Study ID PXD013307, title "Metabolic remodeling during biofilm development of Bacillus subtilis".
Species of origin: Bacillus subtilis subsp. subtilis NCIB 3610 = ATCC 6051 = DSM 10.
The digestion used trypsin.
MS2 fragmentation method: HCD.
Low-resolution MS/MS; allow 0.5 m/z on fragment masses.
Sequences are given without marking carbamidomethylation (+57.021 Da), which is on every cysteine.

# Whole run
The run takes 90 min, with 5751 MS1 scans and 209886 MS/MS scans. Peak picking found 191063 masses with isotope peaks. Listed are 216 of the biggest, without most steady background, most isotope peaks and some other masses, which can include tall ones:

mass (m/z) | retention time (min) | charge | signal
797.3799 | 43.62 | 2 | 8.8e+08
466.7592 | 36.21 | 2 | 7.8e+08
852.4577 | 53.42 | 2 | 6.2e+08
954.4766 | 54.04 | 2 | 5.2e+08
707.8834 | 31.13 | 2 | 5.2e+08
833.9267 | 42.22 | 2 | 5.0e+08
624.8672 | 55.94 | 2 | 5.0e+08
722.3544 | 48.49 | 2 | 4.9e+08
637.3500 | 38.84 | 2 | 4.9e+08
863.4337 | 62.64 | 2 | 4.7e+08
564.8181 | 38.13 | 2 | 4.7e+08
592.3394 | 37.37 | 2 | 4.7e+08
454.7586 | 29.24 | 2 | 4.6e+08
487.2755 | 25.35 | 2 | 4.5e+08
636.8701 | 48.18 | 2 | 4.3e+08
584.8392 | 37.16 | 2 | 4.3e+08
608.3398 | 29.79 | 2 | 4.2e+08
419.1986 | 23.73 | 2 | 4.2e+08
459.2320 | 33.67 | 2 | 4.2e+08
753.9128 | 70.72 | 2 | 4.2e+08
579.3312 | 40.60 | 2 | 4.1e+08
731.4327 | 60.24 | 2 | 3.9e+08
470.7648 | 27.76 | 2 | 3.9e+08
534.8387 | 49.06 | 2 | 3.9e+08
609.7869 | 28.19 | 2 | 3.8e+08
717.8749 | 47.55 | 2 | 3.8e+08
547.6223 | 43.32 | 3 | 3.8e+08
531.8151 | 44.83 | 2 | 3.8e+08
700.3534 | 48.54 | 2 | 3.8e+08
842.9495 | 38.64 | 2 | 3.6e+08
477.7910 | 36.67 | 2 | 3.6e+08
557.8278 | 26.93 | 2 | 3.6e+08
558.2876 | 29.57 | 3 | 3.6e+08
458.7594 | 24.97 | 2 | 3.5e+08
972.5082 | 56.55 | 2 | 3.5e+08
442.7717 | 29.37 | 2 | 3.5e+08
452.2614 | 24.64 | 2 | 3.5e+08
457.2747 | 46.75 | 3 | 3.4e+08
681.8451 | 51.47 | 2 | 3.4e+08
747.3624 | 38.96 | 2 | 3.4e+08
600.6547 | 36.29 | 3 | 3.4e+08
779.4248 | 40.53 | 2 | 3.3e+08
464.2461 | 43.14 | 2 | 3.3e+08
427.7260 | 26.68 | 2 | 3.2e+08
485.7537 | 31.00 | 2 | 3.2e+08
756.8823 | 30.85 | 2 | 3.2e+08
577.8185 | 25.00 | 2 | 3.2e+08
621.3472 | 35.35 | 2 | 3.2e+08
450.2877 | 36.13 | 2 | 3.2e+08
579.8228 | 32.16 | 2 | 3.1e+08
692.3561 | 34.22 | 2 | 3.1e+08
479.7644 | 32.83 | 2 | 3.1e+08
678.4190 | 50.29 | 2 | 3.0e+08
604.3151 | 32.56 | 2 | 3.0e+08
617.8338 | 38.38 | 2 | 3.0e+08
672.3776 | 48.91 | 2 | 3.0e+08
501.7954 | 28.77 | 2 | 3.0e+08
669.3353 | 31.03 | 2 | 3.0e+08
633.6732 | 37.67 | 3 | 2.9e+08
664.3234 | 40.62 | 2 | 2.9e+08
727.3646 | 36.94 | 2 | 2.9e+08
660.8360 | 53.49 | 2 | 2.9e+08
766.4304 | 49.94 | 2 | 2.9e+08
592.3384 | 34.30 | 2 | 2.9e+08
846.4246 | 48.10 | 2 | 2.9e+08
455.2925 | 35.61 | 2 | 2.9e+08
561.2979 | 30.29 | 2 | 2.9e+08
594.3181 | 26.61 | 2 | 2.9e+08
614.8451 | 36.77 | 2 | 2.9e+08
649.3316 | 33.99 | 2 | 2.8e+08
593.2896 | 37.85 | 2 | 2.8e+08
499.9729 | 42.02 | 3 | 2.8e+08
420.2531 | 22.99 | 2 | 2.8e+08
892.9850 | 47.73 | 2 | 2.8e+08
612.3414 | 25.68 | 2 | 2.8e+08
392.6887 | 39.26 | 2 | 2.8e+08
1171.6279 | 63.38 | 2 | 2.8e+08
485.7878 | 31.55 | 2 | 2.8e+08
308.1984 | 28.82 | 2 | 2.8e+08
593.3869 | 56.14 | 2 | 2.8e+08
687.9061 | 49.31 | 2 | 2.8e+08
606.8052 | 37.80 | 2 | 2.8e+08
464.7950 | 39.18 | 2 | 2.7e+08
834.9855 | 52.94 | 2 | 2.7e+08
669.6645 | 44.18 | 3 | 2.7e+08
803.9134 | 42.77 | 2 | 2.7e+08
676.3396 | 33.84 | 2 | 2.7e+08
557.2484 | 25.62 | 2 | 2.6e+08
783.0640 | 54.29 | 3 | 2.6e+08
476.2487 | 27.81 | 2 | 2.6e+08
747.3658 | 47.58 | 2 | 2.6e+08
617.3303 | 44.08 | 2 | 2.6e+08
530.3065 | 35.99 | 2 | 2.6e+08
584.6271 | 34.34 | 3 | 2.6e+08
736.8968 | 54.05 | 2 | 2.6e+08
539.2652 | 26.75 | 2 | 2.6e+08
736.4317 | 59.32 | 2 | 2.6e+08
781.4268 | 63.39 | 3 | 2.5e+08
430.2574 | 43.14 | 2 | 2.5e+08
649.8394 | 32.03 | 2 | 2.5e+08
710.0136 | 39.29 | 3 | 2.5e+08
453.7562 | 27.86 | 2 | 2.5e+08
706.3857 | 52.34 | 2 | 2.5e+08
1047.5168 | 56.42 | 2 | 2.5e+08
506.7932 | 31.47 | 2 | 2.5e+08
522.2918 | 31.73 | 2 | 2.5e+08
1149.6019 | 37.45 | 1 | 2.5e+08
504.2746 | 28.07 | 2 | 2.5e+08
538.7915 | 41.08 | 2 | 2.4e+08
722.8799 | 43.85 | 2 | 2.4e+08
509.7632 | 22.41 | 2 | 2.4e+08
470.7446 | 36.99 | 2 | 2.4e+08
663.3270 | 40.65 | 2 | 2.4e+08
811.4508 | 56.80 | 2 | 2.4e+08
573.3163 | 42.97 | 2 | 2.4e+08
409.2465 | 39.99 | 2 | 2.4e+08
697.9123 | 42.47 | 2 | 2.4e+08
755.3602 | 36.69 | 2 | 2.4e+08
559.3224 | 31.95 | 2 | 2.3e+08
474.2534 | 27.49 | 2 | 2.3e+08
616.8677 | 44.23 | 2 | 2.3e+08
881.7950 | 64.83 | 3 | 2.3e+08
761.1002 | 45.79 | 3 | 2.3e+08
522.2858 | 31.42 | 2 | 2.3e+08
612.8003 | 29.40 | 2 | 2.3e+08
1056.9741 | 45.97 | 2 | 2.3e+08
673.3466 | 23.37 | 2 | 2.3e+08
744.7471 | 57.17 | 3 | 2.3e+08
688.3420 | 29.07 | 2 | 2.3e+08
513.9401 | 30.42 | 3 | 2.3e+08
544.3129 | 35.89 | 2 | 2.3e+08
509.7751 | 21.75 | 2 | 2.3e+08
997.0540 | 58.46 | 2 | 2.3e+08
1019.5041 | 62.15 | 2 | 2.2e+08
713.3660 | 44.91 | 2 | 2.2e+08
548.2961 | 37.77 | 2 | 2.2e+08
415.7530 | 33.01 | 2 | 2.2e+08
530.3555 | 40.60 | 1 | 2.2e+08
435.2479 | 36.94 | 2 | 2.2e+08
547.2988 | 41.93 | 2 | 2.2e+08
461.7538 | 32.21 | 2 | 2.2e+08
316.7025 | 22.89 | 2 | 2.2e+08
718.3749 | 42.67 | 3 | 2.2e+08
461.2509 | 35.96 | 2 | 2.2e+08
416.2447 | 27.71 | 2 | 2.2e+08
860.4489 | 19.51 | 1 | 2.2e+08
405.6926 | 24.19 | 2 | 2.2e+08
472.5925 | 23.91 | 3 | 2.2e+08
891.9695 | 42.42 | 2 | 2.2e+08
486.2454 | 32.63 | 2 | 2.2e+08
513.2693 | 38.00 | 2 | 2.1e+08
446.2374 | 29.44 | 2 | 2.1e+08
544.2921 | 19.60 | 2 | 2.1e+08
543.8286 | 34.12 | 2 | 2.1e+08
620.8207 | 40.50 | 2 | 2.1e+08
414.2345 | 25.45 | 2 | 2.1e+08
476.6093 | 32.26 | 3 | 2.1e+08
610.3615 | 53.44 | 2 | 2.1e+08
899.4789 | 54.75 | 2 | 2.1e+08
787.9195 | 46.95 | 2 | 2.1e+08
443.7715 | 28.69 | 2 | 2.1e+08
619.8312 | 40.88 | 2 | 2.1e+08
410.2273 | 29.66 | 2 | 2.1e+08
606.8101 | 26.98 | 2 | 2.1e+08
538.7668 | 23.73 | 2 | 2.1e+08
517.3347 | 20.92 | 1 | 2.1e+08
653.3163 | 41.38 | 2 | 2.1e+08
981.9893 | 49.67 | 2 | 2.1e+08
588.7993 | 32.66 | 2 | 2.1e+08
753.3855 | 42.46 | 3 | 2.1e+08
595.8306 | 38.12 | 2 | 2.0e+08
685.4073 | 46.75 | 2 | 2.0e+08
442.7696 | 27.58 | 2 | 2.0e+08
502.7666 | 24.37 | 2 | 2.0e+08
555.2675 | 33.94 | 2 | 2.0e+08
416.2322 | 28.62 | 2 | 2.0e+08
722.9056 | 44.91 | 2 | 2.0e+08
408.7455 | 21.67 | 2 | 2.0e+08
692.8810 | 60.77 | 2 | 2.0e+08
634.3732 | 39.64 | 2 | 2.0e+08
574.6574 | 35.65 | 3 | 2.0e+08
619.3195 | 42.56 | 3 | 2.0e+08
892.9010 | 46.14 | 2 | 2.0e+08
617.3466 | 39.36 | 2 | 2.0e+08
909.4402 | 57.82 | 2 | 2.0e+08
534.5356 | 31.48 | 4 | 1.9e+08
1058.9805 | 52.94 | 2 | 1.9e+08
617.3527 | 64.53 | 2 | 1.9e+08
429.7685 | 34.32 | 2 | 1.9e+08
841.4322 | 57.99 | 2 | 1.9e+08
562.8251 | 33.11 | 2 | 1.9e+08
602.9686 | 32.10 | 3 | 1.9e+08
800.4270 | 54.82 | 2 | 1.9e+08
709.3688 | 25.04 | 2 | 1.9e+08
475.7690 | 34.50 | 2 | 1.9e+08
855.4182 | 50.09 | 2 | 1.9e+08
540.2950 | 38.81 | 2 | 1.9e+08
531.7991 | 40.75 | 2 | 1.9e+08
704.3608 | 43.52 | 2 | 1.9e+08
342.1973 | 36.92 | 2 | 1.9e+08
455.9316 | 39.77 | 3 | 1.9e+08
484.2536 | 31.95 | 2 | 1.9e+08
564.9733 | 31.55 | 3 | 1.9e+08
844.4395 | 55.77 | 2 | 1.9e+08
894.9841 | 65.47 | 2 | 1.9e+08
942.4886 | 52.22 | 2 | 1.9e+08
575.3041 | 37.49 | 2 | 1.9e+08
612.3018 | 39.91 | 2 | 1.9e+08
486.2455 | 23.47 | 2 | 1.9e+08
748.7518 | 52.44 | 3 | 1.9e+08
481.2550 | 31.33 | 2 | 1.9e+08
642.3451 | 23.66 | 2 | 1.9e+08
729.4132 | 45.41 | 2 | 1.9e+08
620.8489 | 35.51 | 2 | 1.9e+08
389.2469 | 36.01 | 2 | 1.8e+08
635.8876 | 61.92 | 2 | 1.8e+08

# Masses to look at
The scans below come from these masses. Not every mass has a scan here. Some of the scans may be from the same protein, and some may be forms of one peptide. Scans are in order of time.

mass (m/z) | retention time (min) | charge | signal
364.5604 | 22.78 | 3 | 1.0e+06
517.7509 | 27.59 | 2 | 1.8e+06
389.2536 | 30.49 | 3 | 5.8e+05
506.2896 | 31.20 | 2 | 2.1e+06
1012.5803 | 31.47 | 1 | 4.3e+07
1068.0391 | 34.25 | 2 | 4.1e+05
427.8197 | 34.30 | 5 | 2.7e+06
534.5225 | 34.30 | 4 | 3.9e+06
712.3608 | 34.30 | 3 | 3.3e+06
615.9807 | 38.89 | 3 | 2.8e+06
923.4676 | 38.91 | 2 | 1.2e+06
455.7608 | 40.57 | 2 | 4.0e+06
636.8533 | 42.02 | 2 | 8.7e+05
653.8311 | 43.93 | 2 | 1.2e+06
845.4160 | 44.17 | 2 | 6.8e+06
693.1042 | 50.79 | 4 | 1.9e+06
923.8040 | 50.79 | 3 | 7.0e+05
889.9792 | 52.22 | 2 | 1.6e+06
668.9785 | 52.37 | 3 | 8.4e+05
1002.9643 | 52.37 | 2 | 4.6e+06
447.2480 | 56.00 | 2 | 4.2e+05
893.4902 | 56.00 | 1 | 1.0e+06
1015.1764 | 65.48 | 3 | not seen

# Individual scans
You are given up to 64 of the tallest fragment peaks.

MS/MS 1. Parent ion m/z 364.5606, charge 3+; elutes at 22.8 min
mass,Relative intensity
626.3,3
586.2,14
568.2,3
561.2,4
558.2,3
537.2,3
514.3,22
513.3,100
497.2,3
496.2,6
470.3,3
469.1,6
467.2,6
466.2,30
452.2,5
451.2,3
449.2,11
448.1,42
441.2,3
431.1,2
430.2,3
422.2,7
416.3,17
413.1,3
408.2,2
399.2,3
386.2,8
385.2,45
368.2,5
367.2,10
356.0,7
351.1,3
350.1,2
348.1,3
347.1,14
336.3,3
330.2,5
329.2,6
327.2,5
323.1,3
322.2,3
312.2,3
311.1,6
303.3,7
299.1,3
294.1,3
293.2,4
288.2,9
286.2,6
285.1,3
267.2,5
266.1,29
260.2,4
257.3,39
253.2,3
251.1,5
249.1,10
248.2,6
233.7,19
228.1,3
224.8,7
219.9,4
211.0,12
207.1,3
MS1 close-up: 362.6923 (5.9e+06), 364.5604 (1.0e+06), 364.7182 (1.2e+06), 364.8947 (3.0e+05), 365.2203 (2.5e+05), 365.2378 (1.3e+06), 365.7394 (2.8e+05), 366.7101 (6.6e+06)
Best candidate: HQVTIPLRK
Conf.: high
Fragment annotation:
- 233.7: b4(2+)
- 249.1: b2-NH3
- 257.3: y4(2+)
- 266.1: b2
- 303.3: y2
- 347.1: b3-H2O
- 416.3: y3
- 466.2: b4
- 467.2: b4 13C
- 513.3: y4
- 514.3: y4 13C

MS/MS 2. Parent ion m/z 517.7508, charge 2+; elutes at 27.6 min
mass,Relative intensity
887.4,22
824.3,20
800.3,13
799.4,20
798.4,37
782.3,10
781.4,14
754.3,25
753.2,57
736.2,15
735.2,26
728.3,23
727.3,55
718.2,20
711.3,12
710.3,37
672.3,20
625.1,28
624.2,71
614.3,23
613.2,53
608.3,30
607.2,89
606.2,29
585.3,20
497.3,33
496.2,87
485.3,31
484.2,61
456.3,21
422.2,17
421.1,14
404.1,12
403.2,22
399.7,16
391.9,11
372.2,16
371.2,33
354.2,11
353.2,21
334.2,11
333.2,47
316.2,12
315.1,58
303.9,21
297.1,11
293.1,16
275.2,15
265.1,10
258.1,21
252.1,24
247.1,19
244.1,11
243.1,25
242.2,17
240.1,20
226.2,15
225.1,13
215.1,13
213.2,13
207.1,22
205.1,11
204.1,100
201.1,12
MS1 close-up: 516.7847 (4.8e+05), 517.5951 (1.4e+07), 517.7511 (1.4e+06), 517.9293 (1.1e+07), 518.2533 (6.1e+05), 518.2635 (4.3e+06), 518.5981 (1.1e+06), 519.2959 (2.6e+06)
Best candidate: FSQSYFQK
Conf.: fairly high
Fragment annotation:
- 207.1: a2
- 258.1: y2-NH3
- 275.2: y2
- 422.2: y3
- 585.3: y4
- 613.2: b5
- 614.3: b5 13C
- 672.3: y5
- 887.4: y7

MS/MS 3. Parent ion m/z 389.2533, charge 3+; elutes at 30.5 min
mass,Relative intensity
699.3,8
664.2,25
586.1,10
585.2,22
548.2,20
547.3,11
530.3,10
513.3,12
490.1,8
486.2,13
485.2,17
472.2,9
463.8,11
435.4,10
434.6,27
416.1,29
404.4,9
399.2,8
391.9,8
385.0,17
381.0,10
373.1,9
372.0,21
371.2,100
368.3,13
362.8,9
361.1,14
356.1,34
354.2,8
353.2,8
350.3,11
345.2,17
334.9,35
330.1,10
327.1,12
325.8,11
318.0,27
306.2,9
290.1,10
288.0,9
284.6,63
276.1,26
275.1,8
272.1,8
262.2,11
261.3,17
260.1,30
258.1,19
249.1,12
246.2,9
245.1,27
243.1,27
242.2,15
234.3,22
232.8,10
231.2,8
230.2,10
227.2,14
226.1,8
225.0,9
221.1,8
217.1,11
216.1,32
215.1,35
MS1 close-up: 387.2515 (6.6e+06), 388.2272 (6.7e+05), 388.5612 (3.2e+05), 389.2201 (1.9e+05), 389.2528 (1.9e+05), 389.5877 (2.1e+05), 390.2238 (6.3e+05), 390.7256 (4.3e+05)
Best candidate: no confident match

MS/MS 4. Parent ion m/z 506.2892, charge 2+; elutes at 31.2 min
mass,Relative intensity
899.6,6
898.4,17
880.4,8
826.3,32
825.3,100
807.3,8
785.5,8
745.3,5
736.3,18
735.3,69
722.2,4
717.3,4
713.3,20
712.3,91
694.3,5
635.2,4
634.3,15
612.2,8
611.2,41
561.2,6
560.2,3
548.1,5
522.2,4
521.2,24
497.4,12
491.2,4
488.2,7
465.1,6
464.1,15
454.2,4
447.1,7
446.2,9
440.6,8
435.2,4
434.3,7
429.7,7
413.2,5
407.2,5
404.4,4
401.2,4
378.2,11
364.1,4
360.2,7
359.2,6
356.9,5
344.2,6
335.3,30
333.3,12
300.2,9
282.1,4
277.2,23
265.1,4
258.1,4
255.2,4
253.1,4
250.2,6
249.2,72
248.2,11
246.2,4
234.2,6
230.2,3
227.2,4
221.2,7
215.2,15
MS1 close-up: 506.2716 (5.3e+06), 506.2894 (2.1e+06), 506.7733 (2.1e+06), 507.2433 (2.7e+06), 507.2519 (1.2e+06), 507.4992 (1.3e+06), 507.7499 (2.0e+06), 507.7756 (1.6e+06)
Best candidate: LYTISTSVK
Conf.: high
Fragment annotation:
- 246.2: y2
- 249.2: a2
- 277.2: b2
- 333.3: y3
- 360.2: b3-H2O
- 378.2: b3
- 434.3: y4
- 491.2: b4
- 497.4: parent-H2O(2+)
- 521.2: y5
- 522.2: y5 13C
- 560.2: b5-H2O
- 634.3: y6
- 635.2: y6 13C
- 717.3: y7-H2O
- 735.3: y7
- 736.3: y7 13C
- 880.4: y8-H2O
- 898.4: y8
- 899.6: y8 13C

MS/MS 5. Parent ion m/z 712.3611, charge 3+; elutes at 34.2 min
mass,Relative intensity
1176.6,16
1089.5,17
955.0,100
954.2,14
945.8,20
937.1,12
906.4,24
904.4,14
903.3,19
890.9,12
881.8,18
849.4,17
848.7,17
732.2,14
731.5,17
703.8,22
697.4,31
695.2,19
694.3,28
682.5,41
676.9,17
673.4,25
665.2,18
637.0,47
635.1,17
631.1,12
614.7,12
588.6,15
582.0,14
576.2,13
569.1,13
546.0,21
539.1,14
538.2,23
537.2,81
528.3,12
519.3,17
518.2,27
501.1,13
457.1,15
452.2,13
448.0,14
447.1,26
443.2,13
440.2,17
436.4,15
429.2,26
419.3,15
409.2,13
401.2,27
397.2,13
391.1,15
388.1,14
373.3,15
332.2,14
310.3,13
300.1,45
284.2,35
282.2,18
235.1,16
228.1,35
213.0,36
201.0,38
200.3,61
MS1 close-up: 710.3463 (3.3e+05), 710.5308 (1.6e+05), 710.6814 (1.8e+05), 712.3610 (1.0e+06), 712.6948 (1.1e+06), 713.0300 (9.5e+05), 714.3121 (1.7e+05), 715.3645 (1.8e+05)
Best candidate: NIPDSFVWSADHTKPGVHK
Conf.: high
Fragment annotation:
- 228.1: b2
- 284.2: y2
- 440.2: y4 or b4
- 452.2: y8(2+)
- 537.2: y5
- 538.2: y5 13C
- 588.6: y11(2+)
- 637.0: y17(3+)
- 665.2: y6
- 731.5: y13(2+)
- 848.7: y15(2+) or b15(2+)
- 903.3: y8
- 1089.5: y10
- 1176.6: y11

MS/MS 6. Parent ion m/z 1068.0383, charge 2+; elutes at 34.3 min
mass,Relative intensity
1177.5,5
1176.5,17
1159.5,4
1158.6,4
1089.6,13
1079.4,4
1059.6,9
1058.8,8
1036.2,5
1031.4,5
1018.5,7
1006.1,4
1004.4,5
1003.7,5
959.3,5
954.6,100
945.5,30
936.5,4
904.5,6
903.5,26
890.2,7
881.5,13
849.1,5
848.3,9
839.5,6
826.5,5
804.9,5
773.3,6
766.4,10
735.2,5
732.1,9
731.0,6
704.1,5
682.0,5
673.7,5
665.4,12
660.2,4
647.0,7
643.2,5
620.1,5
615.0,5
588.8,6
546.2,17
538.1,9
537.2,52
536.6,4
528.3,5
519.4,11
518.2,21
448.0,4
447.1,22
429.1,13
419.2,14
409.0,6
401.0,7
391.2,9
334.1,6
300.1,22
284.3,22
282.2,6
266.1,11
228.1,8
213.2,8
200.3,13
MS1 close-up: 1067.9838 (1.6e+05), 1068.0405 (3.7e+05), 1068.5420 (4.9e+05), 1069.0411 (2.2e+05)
Same neutral mass as scan 5, in a different charge state and at about the same time. The peaks in common include scan 5's b2, y2, y5, y6, y8, y10, y11 and y11(2+).
Best candidate: NIPDSFVWSADHTKPGVHK
Conf.: high
Fragment annotation:
- 228.1: b2
- 266.1: y2-H2O
- 284.3: y2
- 537.2: y5
- 538.1: y5 13C
- 588.8: y11(2+)
- 665.4: y6
- 682.0: y12(2+)
- 766.4: y7
- 773.3: b7
- 804.9: y14(2+)
- 848.3: y15(2+) or b15(2+)
- 903.5: y8
- 904.5: y8 13C
- 945.5: y17-H2O(2+)
- 954.6: y17(2+)
- 959.3: b8
- 1058.8: parent-H2O(2+)
- 1089.6: y10
- 1158.6: y11-H2O
- 1176.5: y11
- 1177.5: y11 13C

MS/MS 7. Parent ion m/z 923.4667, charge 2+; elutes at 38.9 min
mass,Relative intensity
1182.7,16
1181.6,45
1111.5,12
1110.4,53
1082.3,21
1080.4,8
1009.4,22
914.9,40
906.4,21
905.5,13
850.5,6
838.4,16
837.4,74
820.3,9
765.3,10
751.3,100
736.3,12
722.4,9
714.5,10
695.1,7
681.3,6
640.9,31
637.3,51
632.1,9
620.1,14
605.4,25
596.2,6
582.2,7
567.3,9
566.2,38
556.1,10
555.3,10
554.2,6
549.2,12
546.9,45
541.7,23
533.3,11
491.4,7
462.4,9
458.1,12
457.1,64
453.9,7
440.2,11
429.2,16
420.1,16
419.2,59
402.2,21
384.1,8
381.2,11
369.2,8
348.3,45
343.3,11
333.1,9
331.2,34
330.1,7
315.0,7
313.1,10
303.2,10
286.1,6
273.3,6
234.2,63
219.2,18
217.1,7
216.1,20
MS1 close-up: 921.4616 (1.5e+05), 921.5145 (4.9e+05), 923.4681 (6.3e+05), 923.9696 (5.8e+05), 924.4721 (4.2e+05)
Best candidate: RSVNPPADSWVAFANSK
Conf.: high
Fragment annotation:
- 216.1: a2 or y2-H2O
- 234.2: y2
- 315.0: a3
- 330.1: y3-H2O
- 343.3: b3
- 348.3: y3
- 402.2: y4-NH3
- 419.2: y4
- 420.1: y4 13C
- 429.2: a4
- 440.2: b4-NH3
- 457.1: b4
- 458.1: b4 13C
- 549.2: y5-NH3
- 554.2: b5
- 566.2: y5
- 567.3: y5 13C
- 605.4: b11(2+)
- 637.3: y6
- 640.9: b12(2+)
- 695.1: y13(2+)
- 714.5: b13(2+)
- 722.4: b7
- 736.3: y7
- 820.3: b8-NH3
- 837.4: b8
- 838.4: b8 13C
- 850.5: b16(2+)
- 906.4: b9-H2O
- 914.9: parent-H2O(2+)
- 1009.4: y9
- 1110.4: b10
- 1111.5: b10 13C

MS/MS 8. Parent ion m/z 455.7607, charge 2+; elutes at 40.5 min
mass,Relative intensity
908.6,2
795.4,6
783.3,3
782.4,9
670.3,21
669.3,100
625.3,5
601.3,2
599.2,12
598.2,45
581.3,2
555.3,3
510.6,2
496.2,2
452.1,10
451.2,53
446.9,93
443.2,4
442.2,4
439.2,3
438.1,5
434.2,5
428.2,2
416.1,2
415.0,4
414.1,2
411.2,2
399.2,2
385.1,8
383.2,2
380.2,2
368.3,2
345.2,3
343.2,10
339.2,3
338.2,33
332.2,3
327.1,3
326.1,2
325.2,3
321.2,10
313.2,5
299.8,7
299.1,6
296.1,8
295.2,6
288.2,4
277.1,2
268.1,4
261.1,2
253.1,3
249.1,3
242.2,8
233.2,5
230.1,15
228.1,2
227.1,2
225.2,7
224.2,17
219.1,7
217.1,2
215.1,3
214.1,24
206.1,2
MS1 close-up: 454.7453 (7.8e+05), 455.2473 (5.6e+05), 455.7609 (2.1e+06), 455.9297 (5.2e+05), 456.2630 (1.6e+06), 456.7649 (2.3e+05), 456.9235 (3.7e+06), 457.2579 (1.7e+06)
Best candidate: QLAFLYR
Conf.: high
Fragment annotation:
- 214.1: a2
- 224.2: b2-H2O
- 242.2: b2
- 295.2: b3-H2O
- 296.1: b3-NH3
- 313.2: b3
- 338.2: y2
- 434.2: y3-NH3
- 442.2: b4-H2O
- 443.2: b4-NH3
- 446.9: parent-H2O(2+)
- 451.2: y3
- 452.1: y3 13C
- 555.3: b5-H2O
- 598.2: y4
- 599.2: y4 13C
- 669.3: y5
- 670.3: y5 13C
- 782.4: y6
- 783.3: y6 13C

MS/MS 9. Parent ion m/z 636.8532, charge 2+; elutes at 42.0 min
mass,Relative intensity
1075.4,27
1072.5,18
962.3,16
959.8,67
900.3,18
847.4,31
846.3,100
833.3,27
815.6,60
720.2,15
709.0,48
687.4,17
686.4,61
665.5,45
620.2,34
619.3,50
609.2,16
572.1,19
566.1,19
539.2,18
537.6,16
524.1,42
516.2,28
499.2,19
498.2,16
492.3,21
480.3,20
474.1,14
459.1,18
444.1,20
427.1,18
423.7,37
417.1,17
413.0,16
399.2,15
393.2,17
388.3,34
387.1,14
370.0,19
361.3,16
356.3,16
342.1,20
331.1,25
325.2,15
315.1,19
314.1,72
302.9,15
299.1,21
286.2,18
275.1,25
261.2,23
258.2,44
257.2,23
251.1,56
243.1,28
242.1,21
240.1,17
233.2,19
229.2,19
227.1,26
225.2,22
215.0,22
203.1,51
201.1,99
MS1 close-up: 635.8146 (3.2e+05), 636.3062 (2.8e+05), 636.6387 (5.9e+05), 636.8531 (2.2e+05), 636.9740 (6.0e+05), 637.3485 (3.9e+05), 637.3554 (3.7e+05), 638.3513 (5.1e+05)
Best candidate: AELLCGIQLQK
Conf.: high
Fragment annotation:
- 201.1: b2
- 275.1: y2
- 286.2: a3
- 314.1: b3
- 388.3: y3
- 399.2: a4
- 423.7: y7(2+)
- 427.1: b4
- 480.3: y8(2+)
- 498.2: y4-H2O
- 516.2: y4
- 686.4: y6
- 687.4: y6 13C
- 846.3: y7
- 847.4: y7 13C
- 1072.5: y9

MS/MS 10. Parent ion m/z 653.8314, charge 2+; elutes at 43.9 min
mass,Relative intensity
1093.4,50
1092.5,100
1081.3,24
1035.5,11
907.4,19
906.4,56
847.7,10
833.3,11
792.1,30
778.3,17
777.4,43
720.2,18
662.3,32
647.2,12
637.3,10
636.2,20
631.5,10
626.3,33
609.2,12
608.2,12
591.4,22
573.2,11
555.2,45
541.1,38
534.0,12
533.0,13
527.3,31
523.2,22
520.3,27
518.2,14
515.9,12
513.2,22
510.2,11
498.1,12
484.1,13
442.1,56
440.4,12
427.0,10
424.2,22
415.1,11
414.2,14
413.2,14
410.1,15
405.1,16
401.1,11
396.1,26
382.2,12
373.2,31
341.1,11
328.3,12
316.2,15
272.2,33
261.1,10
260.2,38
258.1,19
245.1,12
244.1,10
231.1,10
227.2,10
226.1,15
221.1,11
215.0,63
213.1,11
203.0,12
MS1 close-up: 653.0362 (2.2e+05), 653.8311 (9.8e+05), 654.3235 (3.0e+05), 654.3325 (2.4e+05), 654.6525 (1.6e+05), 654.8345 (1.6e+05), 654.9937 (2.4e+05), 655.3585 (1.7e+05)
Best candidate: DVGEEDAAFILK
Conf.: high
Fragment annotation:
- 215.0: b2
- 244.1: a3
- 260.2: y2
- 272.2: b3
- 373.2: y3
- 401.1: b4
- 518.2: y9(2+)
- 520.3: y4
- 591.4: y5
- 662.3: y6
- 777.4: y7
- 778.3: y7 13C
- 906.4: y8
- 907.4: y8 13C
- 1035.5: y9
- 1092.5: y10
- 1093.4: y10 13C

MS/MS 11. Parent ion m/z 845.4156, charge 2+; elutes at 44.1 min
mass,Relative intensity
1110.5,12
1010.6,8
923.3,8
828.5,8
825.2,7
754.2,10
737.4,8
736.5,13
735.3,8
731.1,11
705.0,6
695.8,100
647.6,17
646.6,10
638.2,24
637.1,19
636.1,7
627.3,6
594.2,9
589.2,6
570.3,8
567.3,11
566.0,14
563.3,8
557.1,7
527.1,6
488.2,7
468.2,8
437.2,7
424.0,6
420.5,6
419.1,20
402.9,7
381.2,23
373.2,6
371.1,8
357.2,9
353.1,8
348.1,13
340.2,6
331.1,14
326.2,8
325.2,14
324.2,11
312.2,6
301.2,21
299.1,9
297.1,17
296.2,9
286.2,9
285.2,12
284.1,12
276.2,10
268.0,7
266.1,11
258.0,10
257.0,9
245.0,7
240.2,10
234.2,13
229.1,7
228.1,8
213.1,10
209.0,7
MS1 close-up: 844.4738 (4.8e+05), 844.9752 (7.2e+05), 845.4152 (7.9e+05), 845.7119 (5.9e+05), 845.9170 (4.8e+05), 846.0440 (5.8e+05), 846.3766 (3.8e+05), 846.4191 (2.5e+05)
Against scan 7, this peptide measures about 156.10 Da lighter. Recurring here: scan 7's y2, y3, y4, y6 and y7. Moved by the same mass: scan 7's b4 to 301.2 (b3 here).
Best candidate: SVNPPADSWVAFANSK
Conf.: high
Fragment annotation:
- 234.2: y2
- 284.1: b3-NH3
- 301.2: b3
- 331.1: y3-NH3
- 348.1: y3
- 381.2: b4-NH3
- 419.1: y4
- 566.0: y5 or b6
- 637.1: y6
- 695.8: y13(2+)
- 736.5: y7

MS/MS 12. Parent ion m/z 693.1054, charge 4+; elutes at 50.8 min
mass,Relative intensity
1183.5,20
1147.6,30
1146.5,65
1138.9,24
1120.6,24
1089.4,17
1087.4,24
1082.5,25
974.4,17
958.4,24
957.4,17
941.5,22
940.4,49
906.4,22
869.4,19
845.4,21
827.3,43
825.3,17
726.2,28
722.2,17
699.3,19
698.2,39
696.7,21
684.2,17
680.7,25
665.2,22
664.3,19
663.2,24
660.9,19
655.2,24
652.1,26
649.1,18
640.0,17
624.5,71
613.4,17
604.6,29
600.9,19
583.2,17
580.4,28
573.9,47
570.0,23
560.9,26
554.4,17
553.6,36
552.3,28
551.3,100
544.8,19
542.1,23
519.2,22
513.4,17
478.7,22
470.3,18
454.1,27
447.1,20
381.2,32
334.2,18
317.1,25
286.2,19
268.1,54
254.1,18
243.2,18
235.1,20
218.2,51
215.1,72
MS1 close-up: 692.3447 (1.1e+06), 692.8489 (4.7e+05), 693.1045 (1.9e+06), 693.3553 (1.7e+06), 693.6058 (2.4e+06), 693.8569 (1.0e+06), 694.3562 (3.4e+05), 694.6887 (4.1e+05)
Best candidate: LTALGEHFAPTLSALTGDEM(ox)FPHVAK
Conf.: high
Fragment annotation:
- 215.1: b2
- 218.2: y2
- 268.1: b3-H2O
- 286.2: b3
- 317.1: y3
- 381.2: b4-H2O
- 454.1: y4
- 519.2: b10(2+)
- 551.3: y5
- 552.3: y5 13C
- 570.0: b11(2+)
- 573.9: y10(2+)
- 624.5: y11(2+)
- 660.9: b13-H2O(2+)
- 698.2: y6
- 699.3: y6 13C
- 722.2: b7
- 827.3: y7-H2O
- 845.4: y7
- 869.4: b8
- 940.4: b9
- 941.5: b9 13C
- 957.4: y8-NH3
- 974.4: y8
- 1089.4: y9
- 1120.6: b11-H2O
- 1146.5: y10
- 1147.6: y10 13C

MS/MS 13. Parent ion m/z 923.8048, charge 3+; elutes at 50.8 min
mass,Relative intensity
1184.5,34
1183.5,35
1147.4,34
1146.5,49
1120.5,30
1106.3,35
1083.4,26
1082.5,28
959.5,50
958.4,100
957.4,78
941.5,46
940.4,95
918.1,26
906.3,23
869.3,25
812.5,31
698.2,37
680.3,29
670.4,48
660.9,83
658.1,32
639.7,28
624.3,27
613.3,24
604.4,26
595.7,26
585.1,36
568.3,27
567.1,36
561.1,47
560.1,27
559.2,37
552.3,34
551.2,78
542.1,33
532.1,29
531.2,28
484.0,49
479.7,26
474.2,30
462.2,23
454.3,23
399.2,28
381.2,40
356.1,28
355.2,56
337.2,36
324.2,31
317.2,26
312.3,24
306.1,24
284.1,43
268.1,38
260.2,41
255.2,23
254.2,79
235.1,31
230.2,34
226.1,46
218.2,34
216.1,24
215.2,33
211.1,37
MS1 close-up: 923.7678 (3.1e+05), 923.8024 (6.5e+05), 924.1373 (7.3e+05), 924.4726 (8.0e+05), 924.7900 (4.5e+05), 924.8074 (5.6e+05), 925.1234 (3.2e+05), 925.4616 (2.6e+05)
Same neutral mass as scan 12, in a different charge state and at about the same time. The peaks in common include that scan's b9, y2, y3, y4, y5, y6, y10 and y11(2+).
Best candidate: LTALGEHFAPTLSALTGDEM(ox)FPHVAK
Conf.: fairly high
Fragment annotation:
- 215.2: b2
- 218.2: y2
- 317.2: y3
- 399.2: b4
- 454.3: y4
- 551.2: y5
- 552.3: y5 13C
- 585.1: b6
- 624.3: y11(2+)
- 680.3: y6-H2O
- 698.2: y6
- 812.5: b16(2+)
- 869.3: b8
- 906.3: y17-H2O(2+)
- 918.1: parent-H2O(3+)
- 940.4: b9
- 941.5: b9 13C
- 1120.5: b11-H2O
- 1146.5: y10
- 1147.4: y10 13C

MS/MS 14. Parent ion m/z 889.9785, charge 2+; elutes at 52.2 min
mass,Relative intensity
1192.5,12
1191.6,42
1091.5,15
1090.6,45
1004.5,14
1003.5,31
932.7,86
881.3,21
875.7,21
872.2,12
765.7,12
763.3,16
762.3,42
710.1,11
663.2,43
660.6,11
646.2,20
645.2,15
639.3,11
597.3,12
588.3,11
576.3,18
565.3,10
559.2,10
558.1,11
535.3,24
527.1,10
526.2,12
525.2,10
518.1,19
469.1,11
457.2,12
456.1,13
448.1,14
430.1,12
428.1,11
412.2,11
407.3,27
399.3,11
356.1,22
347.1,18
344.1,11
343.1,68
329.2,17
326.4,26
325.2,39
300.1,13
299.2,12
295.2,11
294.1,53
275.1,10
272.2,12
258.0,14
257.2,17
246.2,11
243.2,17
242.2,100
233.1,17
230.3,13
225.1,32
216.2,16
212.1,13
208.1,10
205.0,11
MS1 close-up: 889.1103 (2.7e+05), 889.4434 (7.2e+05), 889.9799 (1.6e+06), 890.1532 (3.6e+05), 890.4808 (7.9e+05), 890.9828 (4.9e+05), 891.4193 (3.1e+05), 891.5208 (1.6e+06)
Best candidate: IQTMNTSAGLVQQIFK
Conf.: high
Fragment annotation:
- 225.1: b2-NH3
- 242.2: b2
- 294.1: y2
- 325.2: b3-H2O
- 343.1: b3
- 407.3: y3
- 456.1: b4-H2O
- 535.3: y4
- 588.3: b5
- 646.2: y5-NH3
- 663.2: y5
- 762.3: y6
- 763.3: y6 13C
- 875.7: y7
- 932.7: y8
- 1003.5: y9
- 1004.5: y9 13C
- 1090.6: y10
- 1091.5: y10 13C
- 1191.6: y11
- 1192.5: y11 13C

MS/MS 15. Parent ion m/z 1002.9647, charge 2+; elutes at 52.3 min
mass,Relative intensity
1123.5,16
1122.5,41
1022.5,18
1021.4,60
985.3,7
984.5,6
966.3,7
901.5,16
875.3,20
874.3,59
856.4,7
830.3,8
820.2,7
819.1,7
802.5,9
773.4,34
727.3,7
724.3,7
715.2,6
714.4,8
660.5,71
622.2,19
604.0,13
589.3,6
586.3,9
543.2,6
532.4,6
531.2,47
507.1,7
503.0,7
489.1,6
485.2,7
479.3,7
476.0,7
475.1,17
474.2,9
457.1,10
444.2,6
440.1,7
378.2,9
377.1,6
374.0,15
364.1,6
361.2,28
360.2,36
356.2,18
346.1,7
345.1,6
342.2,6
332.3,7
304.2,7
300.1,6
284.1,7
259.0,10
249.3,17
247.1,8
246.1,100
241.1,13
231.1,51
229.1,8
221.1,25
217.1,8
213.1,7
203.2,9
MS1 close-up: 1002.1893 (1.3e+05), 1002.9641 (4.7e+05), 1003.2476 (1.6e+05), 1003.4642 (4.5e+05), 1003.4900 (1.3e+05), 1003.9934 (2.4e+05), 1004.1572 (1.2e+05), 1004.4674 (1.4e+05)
Best candidate: FTEEDFNTFTIEGLDAR
Conf.: high
Fragment annotation:
- 221.1: a2
- 229.1: y2-NH3
- 231.1: b2-H2O
- 246.1: y2
- 249.3: b2
- 360.2: b3-H2O
- 378.2: b3
- 474.2: y4
- 479.3: a4
- 489.1: b4-H2O
- 507.1: b4
- 531.2: y5
- 532.4: y5 13C
- 604.0: b5-H2O
- 622.2: b5
- 773.4: y7
- 856.4: y8-H2O
- 874.3: y8
- 875.3: y8 13C
- 966.3: b8-H2O
- 984.5: b8
- 1021.4: y9
- 1022.5: y9 13C
- 1122.5: y10
- 1123.5: y10 13C

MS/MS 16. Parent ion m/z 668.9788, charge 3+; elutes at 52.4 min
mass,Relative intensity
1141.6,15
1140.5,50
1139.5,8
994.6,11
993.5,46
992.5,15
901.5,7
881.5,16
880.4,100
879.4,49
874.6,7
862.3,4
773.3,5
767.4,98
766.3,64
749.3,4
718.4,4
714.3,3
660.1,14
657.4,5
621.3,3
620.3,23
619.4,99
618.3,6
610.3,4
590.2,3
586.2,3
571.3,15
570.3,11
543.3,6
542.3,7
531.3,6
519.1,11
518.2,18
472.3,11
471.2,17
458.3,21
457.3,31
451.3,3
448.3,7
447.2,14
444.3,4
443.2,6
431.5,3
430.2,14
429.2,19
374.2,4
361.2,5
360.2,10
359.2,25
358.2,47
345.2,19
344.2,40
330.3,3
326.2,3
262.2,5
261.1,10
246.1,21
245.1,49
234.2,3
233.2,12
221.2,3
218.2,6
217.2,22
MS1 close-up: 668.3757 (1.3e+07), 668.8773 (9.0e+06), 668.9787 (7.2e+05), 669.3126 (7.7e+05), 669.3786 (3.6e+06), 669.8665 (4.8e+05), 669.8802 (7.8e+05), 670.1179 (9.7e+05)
The same neutral mass as scan 15, at another charge and at about the same time. Shared peaks include that scan's y5, y7 and y8.
Best candidate: FTEEDFNTFTIEGLDAR
Conf.: fairly high
Fragment annotation:
- 221.2: a2
- 344.2: y3-NH3
- 457.3: y4-NH3
- 531.3: y5
- 660.1: y6
- 766.3: b13(2+)
- 773.3: y7
- 874.6: y8
- 879.4: y15(2+)
- 880.4: b15(2+)

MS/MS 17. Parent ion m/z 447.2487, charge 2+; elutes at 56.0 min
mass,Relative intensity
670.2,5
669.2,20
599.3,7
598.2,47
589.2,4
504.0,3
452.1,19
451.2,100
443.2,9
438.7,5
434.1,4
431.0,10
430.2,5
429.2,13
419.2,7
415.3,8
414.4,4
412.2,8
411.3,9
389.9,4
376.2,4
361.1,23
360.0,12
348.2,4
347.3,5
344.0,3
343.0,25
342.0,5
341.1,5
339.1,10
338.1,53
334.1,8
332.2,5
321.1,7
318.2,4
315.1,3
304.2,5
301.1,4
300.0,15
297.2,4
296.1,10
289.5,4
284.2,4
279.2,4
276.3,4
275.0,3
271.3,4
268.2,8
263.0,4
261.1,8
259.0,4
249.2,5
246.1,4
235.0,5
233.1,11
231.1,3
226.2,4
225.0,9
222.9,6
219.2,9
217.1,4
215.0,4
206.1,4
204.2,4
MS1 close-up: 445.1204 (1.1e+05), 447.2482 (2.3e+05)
Against scan 8, the neutral mass is about 17.02 Da lighter. Shared peaks include that scan's y2, y3 and y4. Moved by the same mass: scan 8's b2 to 225.0, b3 to 296.1.
Best candidate: (pyro)-QLAFLYR
Conf.: fairly high
Fragment annotation:
- 225.0: b2
- 279.2: b3-NH3
- 296.1: b3
- 321.1: y2-NH3
- 338.1: y2
- 443.2: b4
- 451.2: y3
- 452.1: y3 13C
- 598.2: y4
- 599.3: y4 13C

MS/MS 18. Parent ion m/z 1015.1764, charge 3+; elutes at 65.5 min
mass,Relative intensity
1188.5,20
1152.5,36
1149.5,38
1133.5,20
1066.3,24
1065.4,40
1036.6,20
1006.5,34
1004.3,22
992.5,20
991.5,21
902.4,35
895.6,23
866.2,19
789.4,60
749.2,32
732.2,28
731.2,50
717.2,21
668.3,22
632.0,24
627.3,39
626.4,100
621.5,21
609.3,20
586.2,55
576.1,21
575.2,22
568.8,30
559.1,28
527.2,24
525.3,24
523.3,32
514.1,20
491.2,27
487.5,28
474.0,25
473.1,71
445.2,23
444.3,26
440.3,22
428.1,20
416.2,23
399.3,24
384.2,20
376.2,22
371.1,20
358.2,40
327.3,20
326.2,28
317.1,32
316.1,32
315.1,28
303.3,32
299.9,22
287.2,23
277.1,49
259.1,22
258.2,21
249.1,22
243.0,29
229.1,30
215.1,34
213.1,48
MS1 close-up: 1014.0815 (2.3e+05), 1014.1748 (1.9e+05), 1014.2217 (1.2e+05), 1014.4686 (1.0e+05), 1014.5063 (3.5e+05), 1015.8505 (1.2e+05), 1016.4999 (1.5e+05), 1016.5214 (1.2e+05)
Best candidate: none found

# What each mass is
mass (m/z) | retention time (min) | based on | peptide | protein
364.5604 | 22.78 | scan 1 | HQVTIPLRK | ydbT
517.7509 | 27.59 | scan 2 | FSQSYFQK | ydbT
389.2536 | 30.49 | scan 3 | unlabelled | -
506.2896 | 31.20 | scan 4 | LYTISTSVK | ydbT
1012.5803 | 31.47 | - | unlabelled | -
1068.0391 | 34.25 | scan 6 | NIPDSFVWSADHTKPGVHK | yktB
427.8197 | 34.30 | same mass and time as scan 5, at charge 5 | NIPDSFVWSADHTKPGVHK | yktB
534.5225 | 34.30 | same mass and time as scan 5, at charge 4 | NIPDSFVWSADHTKPGVHK | yktB
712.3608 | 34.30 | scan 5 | NIPDSFVWSADHTKPGVHK | yktB
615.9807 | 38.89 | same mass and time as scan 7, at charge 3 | RSVNPPADSWVAFANSK | yktB
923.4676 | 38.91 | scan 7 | RSVNPPADSWVAFANSK | yktB
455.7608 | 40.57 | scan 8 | QLAFLYR | yktB
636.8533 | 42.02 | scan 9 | AELLCGIQLQK | yktB
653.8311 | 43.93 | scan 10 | DVGEEDAAFILK | ydbT
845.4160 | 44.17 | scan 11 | SVNPPADSWVAFANSK | yktB
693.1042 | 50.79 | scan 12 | LTALGEHFAPTLSALTGDEM(ox)FPHVAK | yktB
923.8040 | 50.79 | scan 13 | LTALGEHFAPTLSALTGDEM(ox)FPHVAK | yktB
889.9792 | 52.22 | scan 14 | IQTMNTSAGLVQQIFK | ydbT
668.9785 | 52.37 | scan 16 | FTEEDFNTFTIEGLDAR | yktB
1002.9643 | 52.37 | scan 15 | FTEEDFNTFTIEGLDAR | yktB
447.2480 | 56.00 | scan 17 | (pyro)-QLAFLYR | yktB
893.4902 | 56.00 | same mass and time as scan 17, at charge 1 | (pyro)-QLAFLYR | yktB
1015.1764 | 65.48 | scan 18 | unlabelled | -

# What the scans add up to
- Scans 1, 2, 4, 10 and 14: 5 peptides of UPF0699 transmembrane protein YdbT (ydbT, P96616). These scans cover residues 98-113, 280-288, 442-449, 453-461 and 473-484 of its 493 residues.
- Scans 5, 6, 7, 8, 9, 11, 12, 13, 15, 16 and 17: 7 peptides of UPF0637 protein YktB (yktB, Q45498). These scans cover residues 6-22, 34-59, 63-79, 127-145, 167-177 and 198-204 of its 212 residues.